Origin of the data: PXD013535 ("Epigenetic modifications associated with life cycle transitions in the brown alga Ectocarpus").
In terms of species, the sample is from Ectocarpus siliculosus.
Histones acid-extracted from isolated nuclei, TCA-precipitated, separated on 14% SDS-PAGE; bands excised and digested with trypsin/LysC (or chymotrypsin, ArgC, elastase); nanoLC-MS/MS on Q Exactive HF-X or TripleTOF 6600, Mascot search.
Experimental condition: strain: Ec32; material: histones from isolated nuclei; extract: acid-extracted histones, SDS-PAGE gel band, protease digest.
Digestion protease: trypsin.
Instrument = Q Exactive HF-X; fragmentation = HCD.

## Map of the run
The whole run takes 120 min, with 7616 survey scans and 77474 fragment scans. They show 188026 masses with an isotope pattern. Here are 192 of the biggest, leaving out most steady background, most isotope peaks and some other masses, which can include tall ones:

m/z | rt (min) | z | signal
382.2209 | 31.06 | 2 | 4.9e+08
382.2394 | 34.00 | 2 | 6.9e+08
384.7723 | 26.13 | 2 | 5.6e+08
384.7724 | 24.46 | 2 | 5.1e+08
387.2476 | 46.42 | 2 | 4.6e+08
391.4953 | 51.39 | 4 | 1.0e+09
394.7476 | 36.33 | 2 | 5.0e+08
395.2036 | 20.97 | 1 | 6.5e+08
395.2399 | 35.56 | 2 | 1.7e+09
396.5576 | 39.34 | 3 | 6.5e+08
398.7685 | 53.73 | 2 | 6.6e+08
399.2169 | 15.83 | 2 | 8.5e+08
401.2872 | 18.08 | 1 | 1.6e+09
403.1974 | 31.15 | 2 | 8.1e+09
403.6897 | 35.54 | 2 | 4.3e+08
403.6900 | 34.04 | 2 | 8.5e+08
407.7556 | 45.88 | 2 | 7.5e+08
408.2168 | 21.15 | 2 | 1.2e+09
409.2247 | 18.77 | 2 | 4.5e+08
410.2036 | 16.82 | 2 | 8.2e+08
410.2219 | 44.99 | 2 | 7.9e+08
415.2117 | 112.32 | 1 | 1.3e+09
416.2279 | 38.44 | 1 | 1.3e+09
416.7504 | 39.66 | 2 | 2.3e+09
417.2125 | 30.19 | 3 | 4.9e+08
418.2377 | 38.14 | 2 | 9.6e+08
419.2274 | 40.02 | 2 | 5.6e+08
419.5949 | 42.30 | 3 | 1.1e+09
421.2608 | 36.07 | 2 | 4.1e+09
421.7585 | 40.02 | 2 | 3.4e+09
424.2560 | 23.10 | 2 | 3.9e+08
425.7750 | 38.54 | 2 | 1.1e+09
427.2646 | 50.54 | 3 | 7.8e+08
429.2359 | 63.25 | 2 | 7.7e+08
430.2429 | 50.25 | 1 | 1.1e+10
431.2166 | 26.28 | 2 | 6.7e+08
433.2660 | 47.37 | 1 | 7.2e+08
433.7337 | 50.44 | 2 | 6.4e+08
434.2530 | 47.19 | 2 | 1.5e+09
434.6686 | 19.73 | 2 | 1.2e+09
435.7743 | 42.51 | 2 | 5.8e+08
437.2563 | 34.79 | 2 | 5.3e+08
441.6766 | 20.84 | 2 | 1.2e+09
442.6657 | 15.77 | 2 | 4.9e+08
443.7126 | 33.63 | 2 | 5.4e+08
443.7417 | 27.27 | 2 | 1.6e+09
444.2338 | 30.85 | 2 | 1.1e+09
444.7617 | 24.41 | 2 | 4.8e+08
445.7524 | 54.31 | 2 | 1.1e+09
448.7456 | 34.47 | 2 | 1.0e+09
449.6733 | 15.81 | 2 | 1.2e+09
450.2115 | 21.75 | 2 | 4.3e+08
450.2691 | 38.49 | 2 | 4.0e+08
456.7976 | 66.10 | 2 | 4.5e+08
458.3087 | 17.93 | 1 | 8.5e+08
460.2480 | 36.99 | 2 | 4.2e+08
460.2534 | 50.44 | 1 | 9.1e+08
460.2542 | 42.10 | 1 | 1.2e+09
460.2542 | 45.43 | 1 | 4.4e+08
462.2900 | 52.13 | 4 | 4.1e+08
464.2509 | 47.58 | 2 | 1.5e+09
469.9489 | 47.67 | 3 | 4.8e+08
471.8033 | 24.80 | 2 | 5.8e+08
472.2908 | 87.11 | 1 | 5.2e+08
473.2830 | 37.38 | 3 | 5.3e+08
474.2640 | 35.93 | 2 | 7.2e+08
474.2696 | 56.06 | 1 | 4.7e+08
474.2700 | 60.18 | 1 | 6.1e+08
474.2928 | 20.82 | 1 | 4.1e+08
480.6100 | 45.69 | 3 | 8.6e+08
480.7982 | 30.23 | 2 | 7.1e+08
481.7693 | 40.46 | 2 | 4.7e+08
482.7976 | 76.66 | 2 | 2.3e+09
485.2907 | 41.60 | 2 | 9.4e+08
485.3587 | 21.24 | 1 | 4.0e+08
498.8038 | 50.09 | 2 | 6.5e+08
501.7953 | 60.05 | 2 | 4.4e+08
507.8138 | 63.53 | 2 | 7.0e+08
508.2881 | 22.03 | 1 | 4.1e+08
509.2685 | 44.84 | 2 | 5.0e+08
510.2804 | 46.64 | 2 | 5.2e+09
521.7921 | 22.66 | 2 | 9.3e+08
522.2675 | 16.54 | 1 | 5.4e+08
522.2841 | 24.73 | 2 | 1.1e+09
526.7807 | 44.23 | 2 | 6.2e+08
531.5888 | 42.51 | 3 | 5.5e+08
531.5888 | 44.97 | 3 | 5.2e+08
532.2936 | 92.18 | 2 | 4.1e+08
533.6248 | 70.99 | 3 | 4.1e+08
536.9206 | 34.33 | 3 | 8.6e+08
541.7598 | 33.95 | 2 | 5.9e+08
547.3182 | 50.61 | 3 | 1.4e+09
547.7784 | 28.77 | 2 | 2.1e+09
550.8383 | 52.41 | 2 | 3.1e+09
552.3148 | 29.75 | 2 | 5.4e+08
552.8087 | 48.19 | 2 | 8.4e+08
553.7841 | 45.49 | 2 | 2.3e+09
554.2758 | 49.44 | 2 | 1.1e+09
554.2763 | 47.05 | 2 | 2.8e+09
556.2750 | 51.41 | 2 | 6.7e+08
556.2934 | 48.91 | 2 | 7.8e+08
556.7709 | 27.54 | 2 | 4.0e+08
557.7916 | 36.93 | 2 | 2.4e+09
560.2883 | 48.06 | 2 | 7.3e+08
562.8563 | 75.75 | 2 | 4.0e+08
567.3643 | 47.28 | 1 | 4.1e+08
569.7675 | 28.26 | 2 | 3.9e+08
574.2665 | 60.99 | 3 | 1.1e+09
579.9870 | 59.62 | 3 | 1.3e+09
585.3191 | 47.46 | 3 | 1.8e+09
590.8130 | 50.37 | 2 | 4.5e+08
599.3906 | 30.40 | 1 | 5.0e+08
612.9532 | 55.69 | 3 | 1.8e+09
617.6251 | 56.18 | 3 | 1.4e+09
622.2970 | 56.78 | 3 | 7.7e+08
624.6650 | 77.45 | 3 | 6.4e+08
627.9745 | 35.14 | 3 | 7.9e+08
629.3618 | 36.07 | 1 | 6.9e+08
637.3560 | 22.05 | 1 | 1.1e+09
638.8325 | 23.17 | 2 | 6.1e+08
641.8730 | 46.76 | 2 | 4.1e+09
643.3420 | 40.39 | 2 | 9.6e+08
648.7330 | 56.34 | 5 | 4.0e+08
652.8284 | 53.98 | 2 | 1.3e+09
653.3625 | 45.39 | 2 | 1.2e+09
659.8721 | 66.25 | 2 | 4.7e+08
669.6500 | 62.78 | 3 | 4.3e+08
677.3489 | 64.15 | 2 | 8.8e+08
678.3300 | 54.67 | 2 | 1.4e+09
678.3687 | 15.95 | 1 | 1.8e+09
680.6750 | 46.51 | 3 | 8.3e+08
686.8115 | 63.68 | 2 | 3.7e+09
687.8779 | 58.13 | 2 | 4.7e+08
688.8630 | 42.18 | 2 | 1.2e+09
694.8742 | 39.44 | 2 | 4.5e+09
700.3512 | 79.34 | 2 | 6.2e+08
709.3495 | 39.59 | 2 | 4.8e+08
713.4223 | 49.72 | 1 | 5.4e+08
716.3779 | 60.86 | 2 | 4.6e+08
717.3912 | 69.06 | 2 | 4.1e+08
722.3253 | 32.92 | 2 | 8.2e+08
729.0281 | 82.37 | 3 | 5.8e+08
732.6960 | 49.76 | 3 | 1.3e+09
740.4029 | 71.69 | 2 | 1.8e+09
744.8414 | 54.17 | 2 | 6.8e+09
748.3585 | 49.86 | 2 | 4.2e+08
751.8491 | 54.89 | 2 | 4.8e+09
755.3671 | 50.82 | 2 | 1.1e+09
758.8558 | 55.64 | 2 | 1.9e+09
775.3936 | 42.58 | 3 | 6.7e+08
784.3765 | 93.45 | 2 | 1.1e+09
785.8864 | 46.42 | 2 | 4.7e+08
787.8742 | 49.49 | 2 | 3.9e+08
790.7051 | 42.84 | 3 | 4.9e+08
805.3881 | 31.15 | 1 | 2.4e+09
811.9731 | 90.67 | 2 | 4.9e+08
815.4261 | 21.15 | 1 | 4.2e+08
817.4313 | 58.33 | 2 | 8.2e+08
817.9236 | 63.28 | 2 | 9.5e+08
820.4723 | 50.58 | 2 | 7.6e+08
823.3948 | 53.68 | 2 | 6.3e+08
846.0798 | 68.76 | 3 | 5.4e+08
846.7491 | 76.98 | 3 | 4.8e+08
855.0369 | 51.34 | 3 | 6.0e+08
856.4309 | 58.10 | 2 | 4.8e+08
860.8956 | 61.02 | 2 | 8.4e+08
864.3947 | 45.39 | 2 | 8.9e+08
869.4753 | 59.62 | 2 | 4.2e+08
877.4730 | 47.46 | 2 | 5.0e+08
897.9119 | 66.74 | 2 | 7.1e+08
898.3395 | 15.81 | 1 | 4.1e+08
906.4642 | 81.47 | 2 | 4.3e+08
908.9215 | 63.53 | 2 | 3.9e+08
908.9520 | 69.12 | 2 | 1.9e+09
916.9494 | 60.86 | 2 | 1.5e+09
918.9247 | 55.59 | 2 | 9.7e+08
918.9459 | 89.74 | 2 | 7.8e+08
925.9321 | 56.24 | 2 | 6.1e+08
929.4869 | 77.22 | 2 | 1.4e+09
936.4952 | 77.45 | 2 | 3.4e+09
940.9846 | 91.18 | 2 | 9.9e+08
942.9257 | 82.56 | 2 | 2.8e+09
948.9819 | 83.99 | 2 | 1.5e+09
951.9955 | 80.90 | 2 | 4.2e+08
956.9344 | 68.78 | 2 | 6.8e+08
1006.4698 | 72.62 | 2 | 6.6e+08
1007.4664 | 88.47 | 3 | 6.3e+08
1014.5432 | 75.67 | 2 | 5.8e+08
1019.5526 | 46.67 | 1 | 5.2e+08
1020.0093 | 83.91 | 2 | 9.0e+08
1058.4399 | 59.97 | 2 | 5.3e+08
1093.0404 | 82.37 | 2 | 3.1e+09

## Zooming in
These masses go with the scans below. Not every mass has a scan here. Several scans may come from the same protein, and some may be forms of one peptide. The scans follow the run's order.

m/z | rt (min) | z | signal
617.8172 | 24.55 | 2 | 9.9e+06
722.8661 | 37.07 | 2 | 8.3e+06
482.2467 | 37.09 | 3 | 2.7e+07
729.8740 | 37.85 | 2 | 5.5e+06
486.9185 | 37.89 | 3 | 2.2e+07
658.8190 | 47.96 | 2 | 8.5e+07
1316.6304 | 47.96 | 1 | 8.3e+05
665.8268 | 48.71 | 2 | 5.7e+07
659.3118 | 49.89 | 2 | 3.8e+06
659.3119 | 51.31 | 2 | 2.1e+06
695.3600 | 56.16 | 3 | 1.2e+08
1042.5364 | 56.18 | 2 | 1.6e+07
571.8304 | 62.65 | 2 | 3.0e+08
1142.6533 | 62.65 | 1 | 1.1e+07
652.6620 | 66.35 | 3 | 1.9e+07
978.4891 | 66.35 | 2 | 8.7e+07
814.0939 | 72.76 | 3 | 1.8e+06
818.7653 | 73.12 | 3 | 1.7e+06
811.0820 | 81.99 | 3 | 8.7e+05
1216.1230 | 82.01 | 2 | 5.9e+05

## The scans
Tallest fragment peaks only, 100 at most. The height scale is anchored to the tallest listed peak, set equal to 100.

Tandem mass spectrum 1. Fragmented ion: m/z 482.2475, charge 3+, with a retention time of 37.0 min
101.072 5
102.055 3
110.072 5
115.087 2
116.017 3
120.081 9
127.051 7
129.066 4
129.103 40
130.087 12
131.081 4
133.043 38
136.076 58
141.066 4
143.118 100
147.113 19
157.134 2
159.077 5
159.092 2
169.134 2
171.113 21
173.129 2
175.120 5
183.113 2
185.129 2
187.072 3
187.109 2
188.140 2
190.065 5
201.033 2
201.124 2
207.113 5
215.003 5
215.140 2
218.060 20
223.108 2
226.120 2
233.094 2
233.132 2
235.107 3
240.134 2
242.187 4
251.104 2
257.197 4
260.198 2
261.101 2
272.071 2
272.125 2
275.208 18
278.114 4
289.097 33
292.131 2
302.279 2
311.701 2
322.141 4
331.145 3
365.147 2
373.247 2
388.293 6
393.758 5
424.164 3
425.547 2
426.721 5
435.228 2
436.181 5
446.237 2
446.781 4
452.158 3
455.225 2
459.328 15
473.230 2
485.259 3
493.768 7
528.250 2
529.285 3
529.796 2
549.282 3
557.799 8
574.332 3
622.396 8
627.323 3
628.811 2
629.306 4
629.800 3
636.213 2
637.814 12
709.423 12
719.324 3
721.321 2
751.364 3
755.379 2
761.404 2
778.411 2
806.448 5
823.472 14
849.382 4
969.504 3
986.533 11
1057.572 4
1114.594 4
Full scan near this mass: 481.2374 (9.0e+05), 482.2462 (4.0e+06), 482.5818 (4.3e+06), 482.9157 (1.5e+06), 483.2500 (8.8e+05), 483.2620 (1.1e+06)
Peak annotations:
ion	m/z
int GA-CO	101.072
int GA	129.066
y1-H2O+	129.103
y1-NH3+	130.087
imm C(cam)	133.043
imm Y	136.076
a2+	143.118
y1+	147.113
int AI-CO	157.134
b2+	171.113
int AI	185.129
int C(+57.02)G-CO	190.065
int AY-CO	207.113
int C(+57.02)G	218.060
int SY-CO	223.108
int SY-H2O	233.094
int AY	235.107
int IK	242.187
int SY	251.104
y2-H2O+	257.197
y2+	275.208
int YN	278.114
int C(+57.02)GA	289.097
int GAY	292.131
y5++	311.701
int SYA	322.141
b3+	331.145
int YNS	365.147
y3+	388.293
y11+++	425.547
int SYAI	435.228
int AYNS	436.181
int C(+57.02)GAY	452.158
y4+	459.328
y8-NH3++	485.259
y8++	493.768
y9++	529.285
y10-NH3++	549.282
y10++	557.799
y5+	622.396
y11-H2O++	628.811
y11-NH3++	629.306
y11++	637.814
y6+	709.423
y7-NH3+	806.448
y7+	823.472
y8-NH3+	969.504
y8+	986.533
y9+	1057.572
y10+	1114.594
Best match: GLC(+57.02)GAYNSYAIKK (confidence 99%)
From: ATP synthase gamma chain, chloroplastic (ATP, D8LBF0)

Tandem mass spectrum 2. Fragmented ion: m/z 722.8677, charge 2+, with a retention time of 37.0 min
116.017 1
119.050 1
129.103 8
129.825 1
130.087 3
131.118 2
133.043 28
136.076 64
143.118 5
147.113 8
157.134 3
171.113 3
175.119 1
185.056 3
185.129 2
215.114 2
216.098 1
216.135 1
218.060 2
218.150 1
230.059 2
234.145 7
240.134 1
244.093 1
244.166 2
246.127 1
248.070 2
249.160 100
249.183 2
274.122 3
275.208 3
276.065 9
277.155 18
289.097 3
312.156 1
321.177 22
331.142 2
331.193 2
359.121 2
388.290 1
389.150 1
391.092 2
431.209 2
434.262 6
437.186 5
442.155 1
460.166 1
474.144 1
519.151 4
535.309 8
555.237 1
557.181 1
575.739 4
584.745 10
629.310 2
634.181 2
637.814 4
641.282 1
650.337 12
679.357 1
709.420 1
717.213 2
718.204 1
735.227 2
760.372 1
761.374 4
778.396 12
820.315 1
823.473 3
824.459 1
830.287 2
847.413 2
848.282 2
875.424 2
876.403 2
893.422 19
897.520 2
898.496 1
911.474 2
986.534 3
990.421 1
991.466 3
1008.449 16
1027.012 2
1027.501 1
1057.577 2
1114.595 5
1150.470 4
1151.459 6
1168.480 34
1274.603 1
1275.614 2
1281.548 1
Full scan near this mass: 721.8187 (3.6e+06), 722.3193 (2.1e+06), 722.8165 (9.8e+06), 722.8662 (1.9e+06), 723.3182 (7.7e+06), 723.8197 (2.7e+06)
The same neutral mass as scan 1, at another charge and at about the same time. Recurring here: that scan's y2+, y3+, y6+, y7+, y8+, y9+, y10+ and y11++.
Peak annotations:
ion	m/z
y1-H2O+	129.103
y1-NH3+	130.087
imm C(cam)	133.043
imm Y	136.076
a2+	143.118
y1+	147.113
b2+	171.113
y2+	275.208
int C(+57.02)GA	289.097
b3+	331.142
y3+	388.290
y11-NH3++	629.310
y11++	637.814
y6+	709.420
y7+	823.473
y8+	986.534
y9+	1057.577
y10+	1114.595
y11+	1274.603
y11+ 13C	1275.614
Best match: GLC(+57.02)GAYNSYAIKK (confidence 99%)
From: ATP synthase gamma chain, chloroplastic (ATP, D8LBF0)

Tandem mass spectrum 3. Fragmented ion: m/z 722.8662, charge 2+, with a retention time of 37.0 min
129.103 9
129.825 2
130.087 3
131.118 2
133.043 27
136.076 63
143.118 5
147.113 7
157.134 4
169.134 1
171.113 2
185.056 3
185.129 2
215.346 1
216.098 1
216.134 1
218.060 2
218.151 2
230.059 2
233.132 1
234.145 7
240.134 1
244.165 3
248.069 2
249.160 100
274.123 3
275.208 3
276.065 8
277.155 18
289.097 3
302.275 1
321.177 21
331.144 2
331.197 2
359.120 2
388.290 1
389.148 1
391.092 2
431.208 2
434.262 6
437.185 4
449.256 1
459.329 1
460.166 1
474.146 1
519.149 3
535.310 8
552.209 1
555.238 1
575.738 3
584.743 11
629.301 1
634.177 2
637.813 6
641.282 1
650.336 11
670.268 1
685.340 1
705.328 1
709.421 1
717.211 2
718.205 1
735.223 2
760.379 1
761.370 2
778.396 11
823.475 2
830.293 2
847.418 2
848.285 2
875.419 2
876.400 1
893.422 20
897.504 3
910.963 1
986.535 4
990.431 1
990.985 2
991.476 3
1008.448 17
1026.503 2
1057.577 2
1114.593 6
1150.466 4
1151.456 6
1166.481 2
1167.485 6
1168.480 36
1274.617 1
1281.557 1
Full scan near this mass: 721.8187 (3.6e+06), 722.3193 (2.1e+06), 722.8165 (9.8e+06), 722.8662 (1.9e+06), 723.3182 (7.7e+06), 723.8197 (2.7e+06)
The same neutral mass as scan 1, in a different charge state and at about the same time. Recurring here: scan 1's y3+, y4+, y6+, y7+, y8+, y9+, y10+ and y11++.
Peak annotations:
ion	m/z
y1-H2O+	129.103
y1-NH3+	130.087
imm C(cam)	133.043
imm Y	136.076
a2+	143.118
y1+	147.113
b2+	171.113
y2+	275.208
int C(+57.02)GA	289.097
b3+	331.144
y3+	388.290
y4+	459.329
y11-NH3++	629.301
y11++	637.813
y12-H2O++	685.340
y6+	709.421
y7+	823.475
y8+	986.535
y9+	1057.577
y10+	1114.593
y11+	1274.617
Best match: GLC(+57.02)GAYNSYAIKK (confidence 99%)
From: ATP synthase gamma chain, chloroplastic (ATP, D8LBF0)

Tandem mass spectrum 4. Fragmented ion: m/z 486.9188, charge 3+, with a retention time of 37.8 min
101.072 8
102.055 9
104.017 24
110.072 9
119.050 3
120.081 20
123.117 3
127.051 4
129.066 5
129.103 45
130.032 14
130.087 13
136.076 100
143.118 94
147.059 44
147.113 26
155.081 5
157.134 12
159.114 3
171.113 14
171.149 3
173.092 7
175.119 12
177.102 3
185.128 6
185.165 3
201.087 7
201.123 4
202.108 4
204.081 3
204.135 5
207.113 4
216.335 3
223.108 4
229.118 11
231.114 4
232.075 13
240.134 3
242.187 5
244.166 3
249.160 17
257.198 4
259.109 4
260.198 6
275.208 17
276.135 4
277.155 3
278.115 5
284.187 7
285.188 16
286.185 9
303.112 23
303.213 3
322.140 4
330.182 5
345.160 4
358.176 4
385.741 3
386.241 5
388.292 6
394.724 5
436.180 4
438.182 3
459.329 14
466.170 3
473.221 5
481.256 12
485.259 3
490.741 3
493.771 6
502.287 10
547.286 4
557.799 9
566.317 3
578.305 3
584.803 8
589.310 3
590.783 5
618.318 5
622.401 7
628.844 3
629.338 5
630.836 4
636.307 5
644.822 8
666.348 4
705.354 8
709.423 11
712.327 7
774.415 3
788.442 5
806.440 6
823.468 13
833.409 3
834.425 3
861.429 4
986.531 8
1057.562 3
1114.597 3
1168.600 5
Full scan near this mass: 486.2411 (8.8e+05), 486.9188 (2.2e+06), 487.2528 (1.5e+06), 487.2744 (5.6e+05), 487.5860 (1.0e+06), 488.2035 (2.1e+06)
Relative to scan 2, this peptide measures about 14.01 Da heavier. Recurring here: that scan's y1+, y2+, y3+, y6+, y7+, y8+, y9+ and y10+. Shifted by that mass, divided by the ion's charge: scan 2's b3+ to 345.160, y11++ to 644.822.
Peak annotations:
ion	m/z
int GA-CO	101.072
int GA	129.066
y1-H2O+	129.103
y1-NH3+	130.087
imm Y	136.076
a2+	143.118
y1+	147.113
int AI-CO	157.134
b2+	171.113
int AI	185.128
int C(+71.04)G-CO	204.081
int C(+71.04)G	232.075
int IK	242.187
y2-H2O+	257.198
y2+	275.208
int YN	278.115
int C(+71.04)GA	303.112
int SYA	322.140
b3+	345.160
y3+	388.292
int AYNS	436.180
y4+	459.329
b5+	473.221
y8-NH3++	485.259
y8++	493.771
y10++	557.799
y11-NH3++	636.307
y11++	644.822
y6+	709.423
y7-NH3+	806.440
y7+	823.468
y8+	986.531
y9+	1057.562
y10+	1114.597
Best match: GLC(+71.04)GAYNSYAIKK (confidence 90%)
From: ATP synthase gamma chain, chloroplastic (ATP, D8LBF0)

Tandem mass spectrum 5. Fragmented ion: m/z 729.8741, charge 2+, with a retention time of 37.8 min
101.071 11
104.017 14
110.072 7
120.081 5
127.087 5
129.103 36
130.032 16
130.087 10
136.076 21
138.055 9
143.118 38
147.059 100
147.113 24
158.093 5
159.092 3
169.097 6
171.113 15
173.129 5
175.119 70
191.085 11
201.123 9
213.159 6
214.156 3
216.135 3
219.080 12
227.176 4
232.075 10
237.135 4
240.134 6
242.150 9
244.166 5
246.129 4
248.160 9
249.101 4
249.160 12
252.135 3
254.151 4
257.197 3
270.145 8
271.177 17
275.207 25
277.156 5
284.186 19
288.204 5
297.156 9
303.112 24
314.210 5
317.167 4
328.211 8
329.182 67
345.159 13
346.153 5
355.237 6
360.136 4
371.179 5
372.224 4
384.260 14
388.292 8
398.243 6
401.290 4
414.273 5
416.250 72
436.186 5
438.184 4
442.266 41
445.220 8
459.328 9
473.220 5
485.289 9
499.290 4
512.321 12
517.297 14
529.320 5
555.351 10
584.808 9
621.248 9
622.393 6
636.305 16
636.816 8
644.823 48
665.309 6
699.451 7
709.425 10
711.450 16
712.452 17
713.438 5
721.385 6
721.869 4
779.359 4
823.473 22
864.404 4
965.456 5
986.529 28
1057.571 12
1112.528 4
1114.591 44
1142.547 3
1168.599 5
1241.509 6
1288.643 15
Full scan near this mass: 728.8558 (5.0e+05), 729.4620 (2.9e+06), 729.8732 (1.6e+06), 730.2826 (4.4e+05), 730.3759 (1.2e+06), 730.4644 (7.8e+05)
The same neutral mass as scan 4, in a different charge state and at about the same time. The peaks in common include that scan's y3+, y4+, y6+, y7+, y8+, y9+, y10+ and y11++.
Peak annotations:
ion	m/z
y1-H2O+	129.103
y1-NH3+	130.087
imm Y	136.076
a2+	143.118
y1+	147.113
b2+	171.113
y2-H2O+	257.197
y2+	275.207
int C(+71.04)GA	303.112
a3+	317.167
b3+	345.159
y3+	388.292
int AYNS	436.186
a5+	445.220
y4+	459.328
b5+	473.220
y5+	622.393
y11-NH3++	636.305
y11++	644.823
y6+	709.425
y7+	823.473
y8+	986.529
y9+	1057.571
y10+	1114.591
y11+	1288.643
Best match: GLC(+71.04)GAYNSYAIKK (confidence 90%)
From: ATP synthase gamma chain, chloroplastic (ATP, D8LBF0)

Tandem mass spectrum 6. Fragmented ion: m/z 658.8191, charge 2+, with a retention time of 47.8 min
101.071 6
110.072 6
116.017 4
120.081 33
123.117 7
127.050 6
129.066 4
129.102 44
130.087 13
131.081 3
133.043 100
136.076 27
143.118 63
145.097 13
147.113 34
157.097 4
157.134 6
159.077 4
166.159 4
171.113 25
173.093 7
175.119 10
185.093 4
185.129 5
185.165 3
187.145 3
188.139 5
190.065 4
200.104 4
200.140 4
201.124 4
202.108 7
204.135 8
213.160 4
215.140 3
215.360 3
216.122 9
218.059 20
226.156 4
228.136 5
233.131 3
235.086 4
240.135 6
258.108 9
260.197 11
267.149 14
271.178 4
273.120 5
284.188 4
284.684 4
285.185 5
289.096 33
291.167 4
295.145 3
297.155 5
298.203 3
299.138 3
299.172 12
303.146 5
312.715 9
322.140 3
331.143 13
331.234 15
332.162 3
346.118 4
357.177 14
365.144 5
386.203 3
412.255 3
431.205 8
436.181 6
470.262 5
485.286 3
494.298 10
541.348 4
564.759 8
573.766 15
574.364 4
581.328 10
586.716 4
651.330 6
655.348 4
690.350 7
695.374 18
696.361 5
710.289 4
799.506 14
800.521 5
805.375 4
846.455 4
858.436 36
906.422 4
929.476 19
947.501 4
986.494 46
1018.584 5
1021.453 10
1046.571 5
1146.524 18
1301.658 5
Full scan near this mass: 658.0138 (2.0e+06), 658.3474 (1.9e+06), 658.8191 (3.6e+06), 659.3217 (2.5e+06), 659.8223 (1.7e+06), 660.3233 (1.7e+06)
Compared with scan 3, the neutral mass is about 128.09 Da lighter. Shared peaks include that scan's b2+, b3+ and y1+. Shifted by that mass: that scan's y3+ to 260.197 (y2+ here), y4+ to 331.234 (y3+ here), y6+ to 581.328 (y5+ here), y7+ to 695.374 (y6+ here), y8+ to 858.436 (y7+ here).
Peak annotations:
ion	m/z
y1-H2O+	129.102
y1-NH3+	130.087
imm C(cam)	133.043
imm Y	136.076
a2+	143.118
y1+	147.113
b2+	171.113
y2+	260.197
int C(+57.02)GA	289.096
a3+	303.146
int SYA	322.140
b3+	331.143
y3+	331.234
int YNS	365.144
int AYNS	436.181
y4+	494.298
y10-H2O++	564.759
y10++	573.766
y5+	581.328
y6+	695.374
y7+	858.436
y8+	929.476
y9+	986.494
y10+	1146.524
Best match: GLC(+57.02)GAYNSYAIK (confidence 99%)
From: ATP synthase gamma chain, chloroplastic (ATP, D8LBF0)
Probably co-isolated: FFDTDGNGSISR, 2+, precursor 658.30. Ions: y1+ 175.119, b2+ 295.145, y7+ 690.350, y8+ 805.375, y9+ 906.422, y10+ 1021.453

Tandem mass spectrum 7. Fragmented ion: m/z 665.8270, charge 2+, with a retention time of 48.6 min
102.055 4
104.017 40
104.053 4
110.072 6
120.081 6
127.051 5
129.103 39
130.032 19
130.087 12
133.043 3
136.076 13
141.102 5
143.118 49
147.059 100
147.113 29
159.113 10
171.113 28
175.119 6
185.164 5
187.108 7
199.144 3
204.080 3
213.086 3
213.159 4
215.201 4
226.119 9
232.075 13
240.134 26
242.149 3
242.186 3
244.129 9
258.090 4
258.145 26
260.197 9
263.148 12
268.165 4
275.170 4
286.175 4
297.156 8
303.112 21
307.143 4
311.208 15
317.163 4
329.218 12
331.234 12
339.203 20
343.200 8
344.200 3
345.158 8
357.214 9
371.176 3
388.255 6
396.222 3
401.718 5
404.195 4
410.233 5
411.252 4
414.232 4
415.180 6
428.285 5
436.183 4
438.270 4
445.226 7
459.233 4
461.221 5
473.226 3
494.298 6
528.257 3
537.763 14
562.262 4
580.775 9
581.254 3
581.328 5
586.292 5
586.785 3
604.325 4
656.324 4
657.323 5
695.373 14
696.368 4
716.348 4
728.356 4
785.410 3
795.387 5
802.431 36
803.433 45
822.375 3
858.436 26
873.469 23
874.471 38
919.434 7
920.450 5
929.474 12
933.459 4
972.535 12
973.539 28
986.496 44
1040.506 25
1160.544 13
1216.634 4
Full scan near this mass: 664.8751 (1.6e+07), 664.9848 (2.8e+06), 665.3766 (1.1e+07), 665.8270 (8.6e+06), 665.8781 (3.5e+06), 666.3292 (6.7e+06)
Against scan 6, this peptide measures about 14.02 Da heavier. Shared peaks include scan 6's y2+, y3+, y4+, y5+, y6+, y7+, y8+ and y9+. Moved by the same mass, divided by the ion's charge: that scan's b3+ to 345.158, y10+ to 1160.544, y10++ to 580.775.
Peak annotations:
ion	m/z
y1-H2O+	129.103
y1-NH3+	130.087
imm Y	136.076
a2+	143.118
y1+	147.113
b2+	171.113
y2-H2O+	242.186
y2+	260.197
int C(+71.04)GA	303.112
a3+	317.163
y3+	331.234
b3+	345.158
int AYNS	436.183
y4+	494.298
y10++	580.775
y5+	581.328
y6+	695.373
y7+	858.436
y8+	929.474
y9+	986.496
y10+	1160.544
Best match: GLC(+71.04)GAYNSYAIK (confidence 90%)
From: ATP synthase gamma chain, chloroplastic (ATP, D8LBF0)

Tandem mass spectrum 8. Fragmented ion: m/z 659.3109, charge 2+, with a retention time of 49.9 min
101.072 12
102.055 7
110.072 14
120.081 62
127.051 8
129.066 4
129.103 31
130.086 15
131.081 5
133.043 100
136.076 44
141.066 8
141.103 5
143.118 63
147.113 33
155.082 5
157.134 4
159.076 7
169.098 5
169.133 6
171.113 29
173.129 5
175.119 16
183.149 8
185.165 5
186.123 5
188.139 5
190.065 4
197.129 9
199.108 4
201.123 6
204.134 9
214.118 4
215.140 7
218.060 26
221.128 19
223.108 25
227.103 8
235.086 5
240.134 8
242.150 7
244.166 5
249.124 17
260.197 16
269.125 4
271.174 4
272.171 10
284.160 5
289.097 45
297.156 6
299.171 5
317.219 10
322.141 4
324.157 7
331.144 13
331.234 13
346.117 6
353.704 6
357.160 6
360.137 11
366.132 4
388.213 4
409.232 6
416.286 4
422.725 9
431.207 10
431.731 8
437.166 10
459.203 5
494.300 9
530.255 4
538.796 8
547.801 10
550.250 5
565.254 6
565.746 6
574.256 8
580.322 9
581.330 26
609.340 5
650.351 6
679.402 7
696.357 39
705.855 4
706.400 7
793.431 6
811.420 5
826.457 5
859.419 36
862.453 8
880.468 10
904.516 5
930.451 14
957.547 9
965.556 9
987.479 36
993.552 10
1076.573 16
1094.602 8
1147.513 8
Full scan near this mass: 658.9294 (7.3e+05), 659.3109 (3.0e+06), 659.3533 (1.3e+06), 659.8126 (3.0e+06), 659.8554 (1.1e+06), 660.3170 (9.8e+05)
Against scan 6, the neutral mass is about 0.98 Da heavier. Recurring here: that scan's b2+, b3+, y1+, y2+, y3+, y4+ and y5+. Shifted by that mass: scan 6's y6+ to 696.357, y7+ to 859.419, y8+ to 930.451, y9+ to 987.479, y10+ to 1147.513.
Peak annotations:
ion	m/z
y1-H2O+	129.103
y1-NH3+	130.086
imm C(cam)	133.043
imm Y	136.076
a2+	143.118
y1+	147.113
b2+	171.113
y2+	260.197
int C(+57.02)GA	289.097
int SYA	322.141
b3+	331.144
y3+	331.234
int YN(+0.98)S	366.132
a5+	431.207
int AYN(+0.98)S	437.166
b5+	459.203
y4+	494.300
y10-H2O++	565.254
y10-NH3++	565.746
y10++	574.256
y5+	581.330
y6+	696.357
y7+	859.419
y8+	930.451
y9+	987.479
y10+	1147.513
Best match: GLC(+57.02)GAYN(+0.98)SYAIK (confidence 99%)
From: ATP synthase gamma chain, chloroplastic (ATP, D8LBF0)

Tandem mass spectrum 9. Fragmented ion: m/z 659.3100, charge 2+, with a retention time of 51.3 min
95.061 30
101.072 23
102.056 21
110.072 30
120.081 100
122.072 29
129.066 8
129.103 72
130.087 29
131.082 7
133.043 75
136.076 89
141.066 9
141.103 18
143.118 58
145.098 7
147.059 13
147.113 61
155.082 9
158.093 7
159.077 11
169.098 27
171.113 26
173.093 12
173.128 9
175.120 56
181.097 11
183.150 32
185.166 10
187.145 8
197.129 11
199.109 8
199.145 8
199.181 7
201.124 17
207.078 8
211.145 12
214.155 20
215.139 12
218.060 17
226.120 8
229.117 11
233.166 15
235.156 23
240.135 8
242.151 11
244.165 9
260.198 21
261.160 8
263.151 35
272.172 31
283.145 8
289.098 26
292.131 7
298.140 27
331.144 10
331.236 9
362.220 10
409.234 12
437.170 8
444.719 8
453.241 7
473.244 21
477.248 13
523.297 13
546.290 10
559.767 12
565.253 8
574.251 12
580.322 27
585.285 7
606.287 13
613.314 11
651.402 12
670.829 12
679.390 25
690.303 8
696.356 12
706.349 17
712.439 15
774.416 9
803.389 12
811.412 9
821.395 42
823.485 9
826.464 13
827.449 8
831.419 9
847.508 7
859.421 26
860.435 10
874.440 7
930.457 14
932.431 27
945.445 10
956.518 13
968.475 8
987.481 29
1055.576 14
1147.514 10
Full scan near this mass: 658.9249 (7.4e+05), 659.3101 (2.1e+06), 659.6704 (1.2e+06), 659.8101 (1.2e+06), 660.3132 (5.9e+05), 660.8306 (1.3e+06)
The same precursor as scan 8. Shared peaks include that scan's y1+, y2+, y3+, y6+, y7+, y8+, y9+ and y10+.
Peak annotations:
ion	m/z
y1-H2O+	129.103
y1-NH3+	130.087
imm C(cam)	133.043
imm Y	136.076
a2+	143.118
y1+	147.113
b2+	171.113
y2+	260.198
int C(+57.02)GA	289.098
int GAY	292.131
b3+	331.144
y3+	331.236
int AYN(+0.98)S	437.170
y10-H2O++	565.253
y6+	696.356
y7+	859.421
y8+	930.457
y9+	987.481
y10+	1147.514
Best match: GLC(+57.02)GAYN(+0.98)SYAIK (confidence 95%)
From: ATP synthase gamma chain, chloroplastic (ATP, D8LBF0)

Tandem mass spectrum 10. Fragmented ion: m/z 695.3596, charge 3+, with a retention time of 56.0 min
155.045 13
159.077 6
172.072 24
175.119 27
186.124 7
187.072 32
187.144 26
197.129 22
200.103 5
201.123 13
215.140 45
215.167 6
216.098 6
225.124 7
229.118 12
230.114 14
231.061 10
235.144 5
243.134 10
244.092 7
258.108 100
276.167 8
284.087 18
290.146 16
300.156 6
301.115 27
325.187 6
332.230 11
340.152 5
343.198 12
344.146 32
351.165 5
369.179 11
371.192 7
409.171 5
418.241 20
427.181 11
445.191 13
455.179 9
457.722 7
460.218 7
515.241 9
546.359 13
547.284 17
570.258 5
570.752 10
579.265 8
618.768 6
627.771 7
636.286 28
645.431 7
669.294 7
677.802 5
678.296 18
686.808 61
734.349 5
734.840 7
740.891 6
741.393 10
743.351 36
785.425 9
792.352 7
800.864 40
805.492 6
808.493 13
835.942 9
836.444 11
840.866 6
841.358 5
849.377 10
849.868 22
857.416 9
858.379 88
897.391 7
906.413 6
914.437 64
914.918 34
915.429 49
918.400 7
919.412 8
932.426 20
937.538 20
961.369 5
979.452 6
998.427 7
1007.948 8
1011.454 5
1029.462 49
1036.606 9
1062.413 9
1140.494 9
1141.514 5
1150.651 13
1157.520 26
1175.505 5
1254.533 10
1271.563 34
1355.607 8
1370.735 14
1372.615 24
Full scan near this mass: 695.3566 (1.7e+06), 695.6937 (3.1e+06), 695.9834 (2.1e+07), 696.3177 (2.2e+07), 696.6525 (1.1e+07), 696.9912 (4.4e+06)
Peak annotations:
ion	m/z
b2-NH3+	155.045
b2+	172.072
b3-NH3+	284.087
b3+	301.115
y3+	332.230
y5+	546.359
y6+	645.431
y13-H2O++	740.891
y13-NH3++	741.393
y14++	785.425
y7+	808.493
y15++	835.942
y15++ 13C	836.444
y8+	937.538
y9+	1036.606
y10+	1150.651
y12+	1370.735
Best match: GNELTAQGYNVEYVTIGKK (confidence 90%)
From: ATP synthase gamma chain, chloroplastic (ATP, D8LBF0)
Probably co-isolated: AGEIDDLTNQDGYFEKDR, 3+, precursor 695.98. Ions: y1+ 175.119, b3+ 258.108, y2+ 290.146, b4+ 371.192, y3+ 418.241, y4+ 547.284, y6+ 857.416, y7+ 914.437, y8+ 1029.462, y9+ 1157.520, y10+ 1271.563, y11+ 1372.615

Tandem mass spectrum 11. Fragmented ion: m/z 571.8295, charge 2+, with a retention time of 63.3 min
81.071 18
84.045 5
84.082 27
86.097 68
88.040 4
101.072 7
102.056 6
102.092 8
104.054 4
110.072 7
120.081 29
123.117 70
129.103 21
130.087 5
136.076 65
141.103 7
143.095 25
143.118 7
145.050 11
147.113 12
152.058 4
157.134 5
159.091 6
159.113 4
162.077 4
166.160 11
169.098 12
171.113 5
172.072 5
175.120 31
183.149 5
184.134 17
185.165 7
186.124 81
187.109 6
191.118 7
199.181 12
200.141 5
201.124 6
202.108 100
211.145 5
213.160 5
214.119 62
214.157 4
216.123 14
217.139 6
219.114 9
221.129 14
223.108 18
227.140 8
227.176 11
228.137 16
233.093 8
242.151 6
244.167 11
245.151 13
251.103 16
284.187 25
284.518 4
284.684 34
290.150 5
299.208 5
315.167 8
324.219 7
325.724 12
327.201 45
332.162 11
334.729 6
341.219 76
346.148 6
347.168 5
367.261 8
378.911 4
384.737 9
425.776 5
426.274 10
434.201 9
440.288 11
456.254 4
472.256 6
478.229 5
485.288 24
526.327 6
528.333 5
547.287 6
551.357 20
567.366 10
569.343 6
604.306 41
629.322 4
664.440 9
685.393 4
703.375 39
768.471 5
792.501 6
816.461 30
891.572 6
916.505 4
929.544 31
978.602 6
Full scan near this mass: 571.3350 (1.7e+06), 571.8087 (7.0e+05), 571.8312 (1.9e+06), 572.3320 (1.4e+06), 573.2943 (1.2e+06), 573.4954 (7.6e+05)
Peak annotations:
ion	m/z
imm L/I	86.097
imm D	88.040
y1+	175.120
a2+	186.124
b2+	214.119
y2+	290.150
a3+	299.208
int GLSG	315.167
b3+	327.201
y3+	347.168
y4+	434.201
b4+	440.288
y5+	547.287
y6+	604.306
y7+	703.375
y8+	816.461
y9+	929.544
Best match: NVLLVGLSGDR (confidence 99%)
From: ATP synthase gamma chain, chloroplastic (ATP, D8LBF0)

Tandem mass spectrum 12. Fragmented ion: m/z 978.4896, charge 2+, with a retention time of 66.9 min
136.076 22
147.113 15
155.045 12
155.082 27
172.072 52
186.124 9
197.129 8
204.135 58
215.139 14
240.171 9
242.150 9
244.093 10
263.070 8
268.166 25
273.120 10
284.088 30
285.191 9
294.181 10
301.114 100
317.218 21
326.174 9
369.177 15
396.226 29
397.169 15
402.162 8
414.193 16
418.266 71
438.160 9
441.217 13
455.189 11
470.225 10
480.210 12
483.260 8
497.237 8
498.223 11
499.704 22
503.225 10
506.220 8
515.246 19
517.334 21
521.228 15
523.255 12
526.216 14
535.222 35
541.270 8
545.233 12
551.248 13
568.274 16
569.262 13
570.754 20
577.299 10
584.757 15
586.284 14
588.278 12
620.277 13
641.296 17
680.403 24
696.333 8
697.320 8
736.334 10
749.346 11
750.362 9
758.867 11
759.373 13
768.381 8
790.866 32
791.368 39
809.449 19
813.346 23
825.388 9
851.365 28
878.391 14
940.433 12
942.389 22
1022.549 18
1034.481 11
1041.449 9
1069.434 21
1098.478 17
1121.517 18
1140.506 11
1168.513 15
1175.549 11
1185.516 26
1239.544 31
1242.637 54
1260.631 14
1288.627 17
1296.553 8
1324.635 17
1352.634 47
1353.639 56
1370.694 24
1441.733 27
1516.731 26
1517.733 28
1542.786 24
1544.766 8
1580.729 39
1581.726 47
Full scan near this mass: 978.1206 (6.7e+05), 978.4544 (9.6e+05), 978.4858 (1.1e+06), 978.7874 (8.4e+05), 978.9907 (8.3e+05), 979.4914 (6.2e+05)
Relative to scan 10, this peptide measures about 128.09 Da lighter. Recurring here: that scan's b2+ and b3+. Moved by the same mass: scan 10's y3+ to 204.135 (y2+ here), y5+ to 418.266 (y4+ here), y6+ to 517.334 (y5+ here), y7+ to 680.403 (y6+ here), y8+ to 809.449 (y7+ here).
Peak annotations:
ion	m/z
imm Y	136.076
y1+	147.113
b2-NH3+	155.045
b2+	172.072
y2-H2O+	186.124
y2+	204.135
a3+	273.120
b3-NH3+	284.088
b3+	301.114
y3+	317.218
b4-NH3+	397.169
y4+	418.266
b5-H2O+	497.237
b5-NH3+	498.223
b5+	515.246
y5+	517.334
b6-H2O+	568.274
b6-NH3+	569.262
b6+	586.284
y6+	680.403
b7-H2O+	696.333
b7-NH3+	697.320
y7+	809.449
y9+	1022.549
y11+	1242.637
y12+	1370.694
y13+	1441.733
y14+	1542.786
Best match: GNELTAQGYNVEYVTIGK (confidence 99%)
From: ATP synthase gamma chain, chloroplastic (ATP, D8LBF0)
Probably co-isolated: GRGGSTGYDM(+15.99)AVALPGLQSGVEGDAEM(+15.99)FK, 3+, precursor 978.12. Ions: y2+ 294.181, y3+ 441.217, y5+ 641.296, b8+ 736.334, y7+ 813.346, b9+ 851.365, y8+ 942.389, b11+ 1069.434, y10+ 1098.478, b12+ 1168.513, y11+ 1185.516, b13+ 1239.544, b14+ 1352.634, y15+ 1580.729

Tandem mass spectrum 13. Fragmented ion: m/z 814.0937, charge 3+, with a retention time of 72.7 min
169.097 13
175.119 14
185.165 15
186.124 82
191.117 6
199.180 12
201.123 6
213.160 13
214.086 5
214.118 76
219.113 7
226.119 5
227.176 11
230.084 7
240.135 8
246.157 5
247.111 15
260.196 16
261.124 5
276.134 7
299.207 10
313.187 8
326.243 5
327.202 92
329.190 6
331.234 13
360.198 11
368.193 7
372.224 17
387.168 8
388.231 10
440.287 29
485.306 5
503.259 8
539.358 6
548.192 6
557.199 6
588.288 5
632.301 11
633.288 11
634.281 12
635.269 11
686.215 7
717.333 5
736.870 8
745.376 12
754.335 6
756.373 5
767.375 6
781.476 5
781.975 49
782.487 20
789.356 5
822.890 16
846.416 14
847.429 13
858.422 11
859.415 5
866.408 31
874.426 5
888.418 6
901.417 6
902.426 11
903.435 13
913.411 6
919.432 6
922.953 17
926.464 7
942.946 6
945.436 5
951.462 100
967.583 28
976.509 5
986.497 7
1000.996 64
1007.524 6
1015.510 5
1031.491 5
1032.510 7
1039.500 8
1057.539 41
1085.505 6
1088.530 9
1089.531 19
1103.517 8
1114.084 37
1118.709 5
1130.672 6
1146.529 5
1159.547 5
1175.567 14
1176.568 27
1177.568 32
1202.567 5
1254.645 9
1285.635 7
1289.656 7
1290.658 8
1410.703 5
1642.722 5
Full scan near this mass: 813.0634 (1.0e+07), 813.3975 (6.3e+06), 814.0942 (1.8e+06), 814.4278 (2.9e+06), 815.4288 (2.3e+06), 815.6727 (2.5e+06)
Against scan 6, this peptide measures about 1123.64 Da heavier. The peaks in common include scan 6's y2+, y3+, y9+ and y10+.
Peak annotations:
ion	m/z
int VL-CO	185.165
a2+	186.124
int LL-CO	199.180
int LS	201.123
int VL	213.160
b2+	214.118
int LL	227.176
y2+	260.196
a3+	299.207
int VLL	326.243
b3+	327.202
y3+	331.234
b4+	440.287
b5+	539.358
y13++	736.870
y15++	822.890
y16++	866.408
y17++	922.953
y18-NH3++	942.946
y18++	951.462
y9+	986.497
y19++	1000.996
y20++	1057.539
y21++	1114.084
y10+	1146.529
Best match: NVLLVGLSGDRGLC(+57.02)GAYNSYAIK (confidence 99%)
From: ATP synthase gamma chain, chloroplastic (ATP, D8LBF0)

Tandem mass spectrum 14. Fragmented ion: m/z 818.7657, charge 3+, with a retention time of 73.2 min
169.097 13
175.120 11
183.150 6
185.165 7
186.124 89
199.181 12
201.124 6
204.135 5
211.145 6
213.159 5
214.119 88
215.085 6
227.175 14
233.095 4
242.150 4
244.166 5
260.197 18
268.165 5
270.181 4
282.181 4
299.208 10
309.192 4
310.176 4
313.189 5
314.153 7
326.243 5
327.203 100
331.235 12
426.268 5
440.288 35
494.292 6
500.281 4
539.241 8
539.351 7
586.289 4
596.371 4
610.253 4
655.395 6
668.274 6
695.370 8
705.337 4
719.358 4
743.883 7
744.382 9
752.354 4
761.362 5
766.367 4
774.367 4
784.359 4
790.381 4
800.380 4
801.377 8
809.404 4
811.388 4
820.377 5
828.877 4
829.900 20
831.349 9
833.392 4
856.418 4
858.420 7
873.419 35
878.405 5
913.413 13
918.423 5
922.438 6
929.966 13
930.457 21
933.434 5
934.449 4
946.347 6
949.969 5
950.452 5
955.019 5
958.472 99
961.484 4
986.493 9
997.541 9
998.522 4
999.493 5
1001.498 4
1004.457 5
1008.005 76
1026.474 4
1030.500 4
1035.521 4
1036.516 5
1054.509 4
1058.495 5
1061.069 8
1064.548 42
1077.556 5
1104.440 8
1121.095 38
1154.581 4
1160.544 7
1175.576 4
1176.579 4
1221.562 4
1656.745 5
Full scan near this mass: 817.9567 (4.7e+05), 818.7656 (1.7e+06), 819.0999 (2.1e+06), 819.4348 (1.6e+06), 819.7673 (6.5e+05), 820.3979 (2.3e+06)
Against scan 13, this peptide measures about 14.02 Da heavier. The peaks in common include scan 13's b2+, b3+, b4+, b5+, y2+, y3+ and y9+. Shifted by that mass, divided by the ion's charge: that scan's y10+ to 1160.544, y13++ to 743.883, y15++ to 829.900, y16++ to 873.419, y17++ to 929.966.
Peak annotations:
ion	m/z
int VL-CO	185.165
a2+	186.124
int LL-CO	199.181
int LS	201.124
int VL	213.159
b2+	214.119
int LL	227.175
y2+	260.197
int LVG	270.181
a3+	299.208
b3-H2O+	309.192
b3-NH3+	310.176
int VLL	326.243
b3+	327.203
y3+	331.235
b4+	440.288
y4+	494.292
b5+	539.351
b6+	596.371
y6+	695.370
y13++	743.883
y13++ 13C	744.382
y15++	829.900
y16++	873.419
y17++	929.966
y18-NH3++	949.969
y18++	958.472
y9+	986.493
y19-NH3++	999.493
y19++	1008.005
y20++	1064.548
y21++	1121.095
b22++	1154.581
y10+	1160.544
Best match: NVLLVGLSGDRGLC(+71.04)GAYNSYAIK (confidence 90%)
From: ATP synthase gamma chain, chloroplastic (ATP, D8LBF0)

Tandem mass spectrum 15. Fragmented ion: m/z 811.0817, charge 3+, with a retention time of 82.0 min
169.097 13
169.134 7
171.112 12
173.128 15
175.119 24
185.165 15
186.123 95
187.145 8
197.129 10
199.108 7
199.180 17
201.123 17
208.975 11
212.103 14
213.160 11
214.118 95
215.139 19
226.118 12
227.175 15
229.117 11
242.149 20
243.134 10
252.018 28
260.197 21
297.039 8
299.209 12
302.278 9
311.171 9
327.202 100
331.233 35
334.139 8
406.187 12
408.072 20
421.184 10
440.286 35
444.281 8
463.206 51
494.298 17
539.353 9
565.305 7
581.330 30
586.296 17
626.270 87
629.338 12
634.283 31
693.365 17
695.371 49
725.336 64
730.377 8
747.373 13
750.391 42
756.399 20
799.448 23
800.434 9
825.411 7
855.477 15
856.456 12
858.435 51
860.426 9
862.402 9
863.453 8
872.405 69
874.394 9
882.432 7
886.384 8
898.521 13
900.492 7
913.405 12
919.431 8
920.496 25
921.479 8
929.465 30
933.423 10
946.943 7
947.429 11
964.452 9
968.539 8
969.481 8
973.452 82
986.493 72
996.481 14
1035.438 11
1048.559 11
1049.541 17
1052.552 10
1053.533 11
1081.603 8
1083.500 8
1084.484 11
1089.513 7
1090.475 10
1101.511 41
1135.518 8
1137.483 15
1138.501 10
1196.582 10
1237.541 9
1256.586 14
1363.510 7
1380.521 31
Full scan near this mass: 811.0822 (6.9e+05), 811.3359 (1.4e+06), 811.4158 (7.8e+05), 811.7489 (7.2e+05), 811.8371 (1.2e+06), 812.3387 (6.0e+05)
Relative to scan 13, the neutral mass is about 9.04 Da lighter. Shared peaks include scan 13's b2+, b3+, b4+, b5+, y2+, y3+ and y9+. Moved by the same mass, divided by the ion's charge: that scan's y10+ to 1137.483, y18++ to 946.943, y19++ to 996.481.
Peak annotations:
ion	m/z
a2+	186.123
b2+	214.118
y2+	260.197
a3+	299.209
b3+	327.202
y3+	331.233
b4+	440.286
y4+	494.298
b5+	539.353
y5+	581.330
y6+	695.371
y7+	858.435
b17-NH3++	860.426
y8+	929.465
y18++	946.943
b10+	968.539
y9+	986.493
y19++	996.481
y10+	1137.483
Best match: NVLLVGLSGDRGLC(+47.98)GAYNSYAIK (confidence 90%)
From: ATP synthase gamma chain, chloroplastic (ATP, D8LBF0)

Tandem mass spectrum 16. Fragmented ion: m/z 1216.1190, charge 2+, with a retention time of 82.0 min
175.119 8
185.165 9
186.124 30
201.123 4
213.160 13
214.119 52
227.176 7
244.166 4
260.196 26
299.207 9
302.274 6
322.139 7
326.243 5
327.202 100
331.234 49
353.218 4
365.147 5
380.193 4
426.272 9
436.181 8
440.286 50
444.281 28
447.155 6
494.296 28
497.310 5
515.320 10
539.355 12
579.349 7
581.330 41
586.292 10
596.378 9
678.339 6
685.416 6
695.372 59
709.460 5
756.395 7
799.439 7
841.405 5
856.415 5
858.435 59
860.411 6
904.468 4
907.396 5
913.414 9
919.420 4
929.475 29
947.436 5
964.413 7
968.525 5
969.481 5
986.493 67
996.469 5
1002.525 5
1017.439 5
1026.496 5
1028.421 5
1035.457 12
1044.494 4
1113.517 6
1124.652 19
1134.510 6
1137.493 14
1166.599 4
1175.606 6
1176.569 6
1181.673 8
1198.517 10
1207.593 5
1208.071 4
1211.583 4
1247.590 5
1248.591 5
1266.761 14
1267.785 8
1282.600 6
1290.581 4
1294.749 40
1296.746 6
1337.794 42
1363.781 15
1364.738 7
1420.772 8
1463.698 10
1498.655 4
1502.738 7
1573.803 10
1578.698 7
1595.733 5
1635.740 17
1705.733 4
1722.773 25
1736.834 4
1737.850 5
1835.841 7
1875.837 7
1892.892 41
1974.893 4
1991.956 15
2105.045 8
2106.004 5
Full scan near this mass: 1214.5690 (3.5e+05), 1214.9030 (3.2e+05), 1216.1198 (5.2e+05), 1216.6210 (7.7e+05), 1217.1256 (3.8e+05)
The same neutral mass as scan 15, at another charge and at about the same time. Shared peaks include that scan's y4+, y5+, y6+, y7+, y8+, y9+, y10+ and y19++.
Peak annotations:
ion	m/z
int VL-CO	185.165
a2+	186.124
int LS	201.123
int VL	213.160
b2+	214.119
int LL	227.176
y2+	260.196
a3+	299.207
int SYA	322.139
int VLL	326.243
b3+	327.202
y3+	331.234
int YNS	365.147
int AYNS	436.181
b4+	440.286
y4+	494.296
b5+	539.355
b6-NH3+	579.349
y5+	581.330
b6+	596.378
y6-NH3+	678.339
y6+	695.372
b7+	709.460
y7-NH3+	841.405
y7+	858.435
b17-NH3++	860.411
y8+	929.475
b10+	968.525
b19++	969.481
y9+	986.493
y19++	996.469
y20-NH3++	1044.494
b11+	1124.652
y10+	1137.493
b12+	1181.673
prec-NH3++	1207.593
y12-NH3+	1290.581
b13+	1294.749
y13+	1463.698
b15+	1502.738
b16+	1573.803
y14+	1578.698
y15+	1635.740
y16-NH3+	1705.733
y16+	1722.773
b17+	1736.834
b17+ 13C	1737.850
y17+	1835.841
y18-NH3+	1875.837
y18+	1892.892
y19-NH3+	1974.893
y19+	1991.956
y20+	2105.045
Best match: NVLLVGLSGDRGLC(+47.98)GAYNSYAIK (confidence 90%)
From: ATP synthase gamma chain, chloroplastic (ATP, D8LBF0)

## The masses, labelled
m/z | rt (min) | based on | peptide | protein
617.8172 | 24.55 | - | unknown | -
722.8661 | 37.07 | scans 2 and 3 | GLC(+57.02)GAYNSYAIKK | ATP
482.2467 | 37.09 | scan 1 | GLC(+57.02)GAYNSYAIKK | ATP
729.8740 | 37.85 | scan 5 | GLC(+71.04)GAYNSYAIKK | ATP
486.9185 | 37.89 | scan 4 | GLC(+71.04)GAYNSYAIKK | ATP
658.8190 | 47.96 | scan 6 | GLC(+57.02)GAYNSYAIK | ATP
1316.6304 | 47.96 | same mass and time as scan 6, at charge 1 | GLC(+57.02)GAYNSYAIK | ATP
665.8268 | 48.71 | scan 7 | GLC(+71.04)GAYNSYAIK | ATP
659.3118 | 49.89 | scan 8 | GLC(+57.02)GAYN(+0.98)SYAIK | ATP
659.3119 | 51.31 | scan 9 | GLC(+57.02)GAYN(+0.98)SYAIK | ATP
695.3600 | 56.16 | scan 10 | GNELTAQGYNVEYVTIGKK | ATP
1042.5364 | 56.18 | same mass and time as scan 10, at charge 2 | GNELTAQGYNVEYVTIGKK | ATP
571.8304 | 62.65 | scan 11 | NVLLVGLSGDR | ATP
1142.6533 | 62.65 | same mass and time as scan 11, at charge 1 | NVLLVGLSGDR | ATP
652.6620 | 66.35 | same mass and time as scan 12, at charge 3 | GNELTAQGYNVEYVTIGK | ATP
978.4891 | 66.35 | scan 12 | GNELTAQGYNVEYVTIGK | ATP
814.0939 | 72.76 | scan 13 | NVLLVGLSGDRGLC(+57.02)GAYNSYAIK | ATP
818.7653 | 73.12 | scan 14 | NVLLVGLSGDRGLC(+71.04)GAYNSYAIK | ATP
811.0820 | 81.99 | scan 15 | NVLLVGLSGDRGLC(+47.98)GAYNSYAIK | ATP
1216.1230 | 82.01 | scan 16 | NVLLVGLSGDRGLC(+47.98)GAYNSYAIK | ATP

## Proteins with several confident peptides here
- Scans 1, 2, 3, 4, 5, 6, 7, 8, 9, 10, 11, 12, 13, 14, 15 and 16: 6 peptides of ATP synthase gamma chain, chloroplastic (ATP, D8LBF0). These scans cover residues 132-155 and 160-178 of its 376 residues.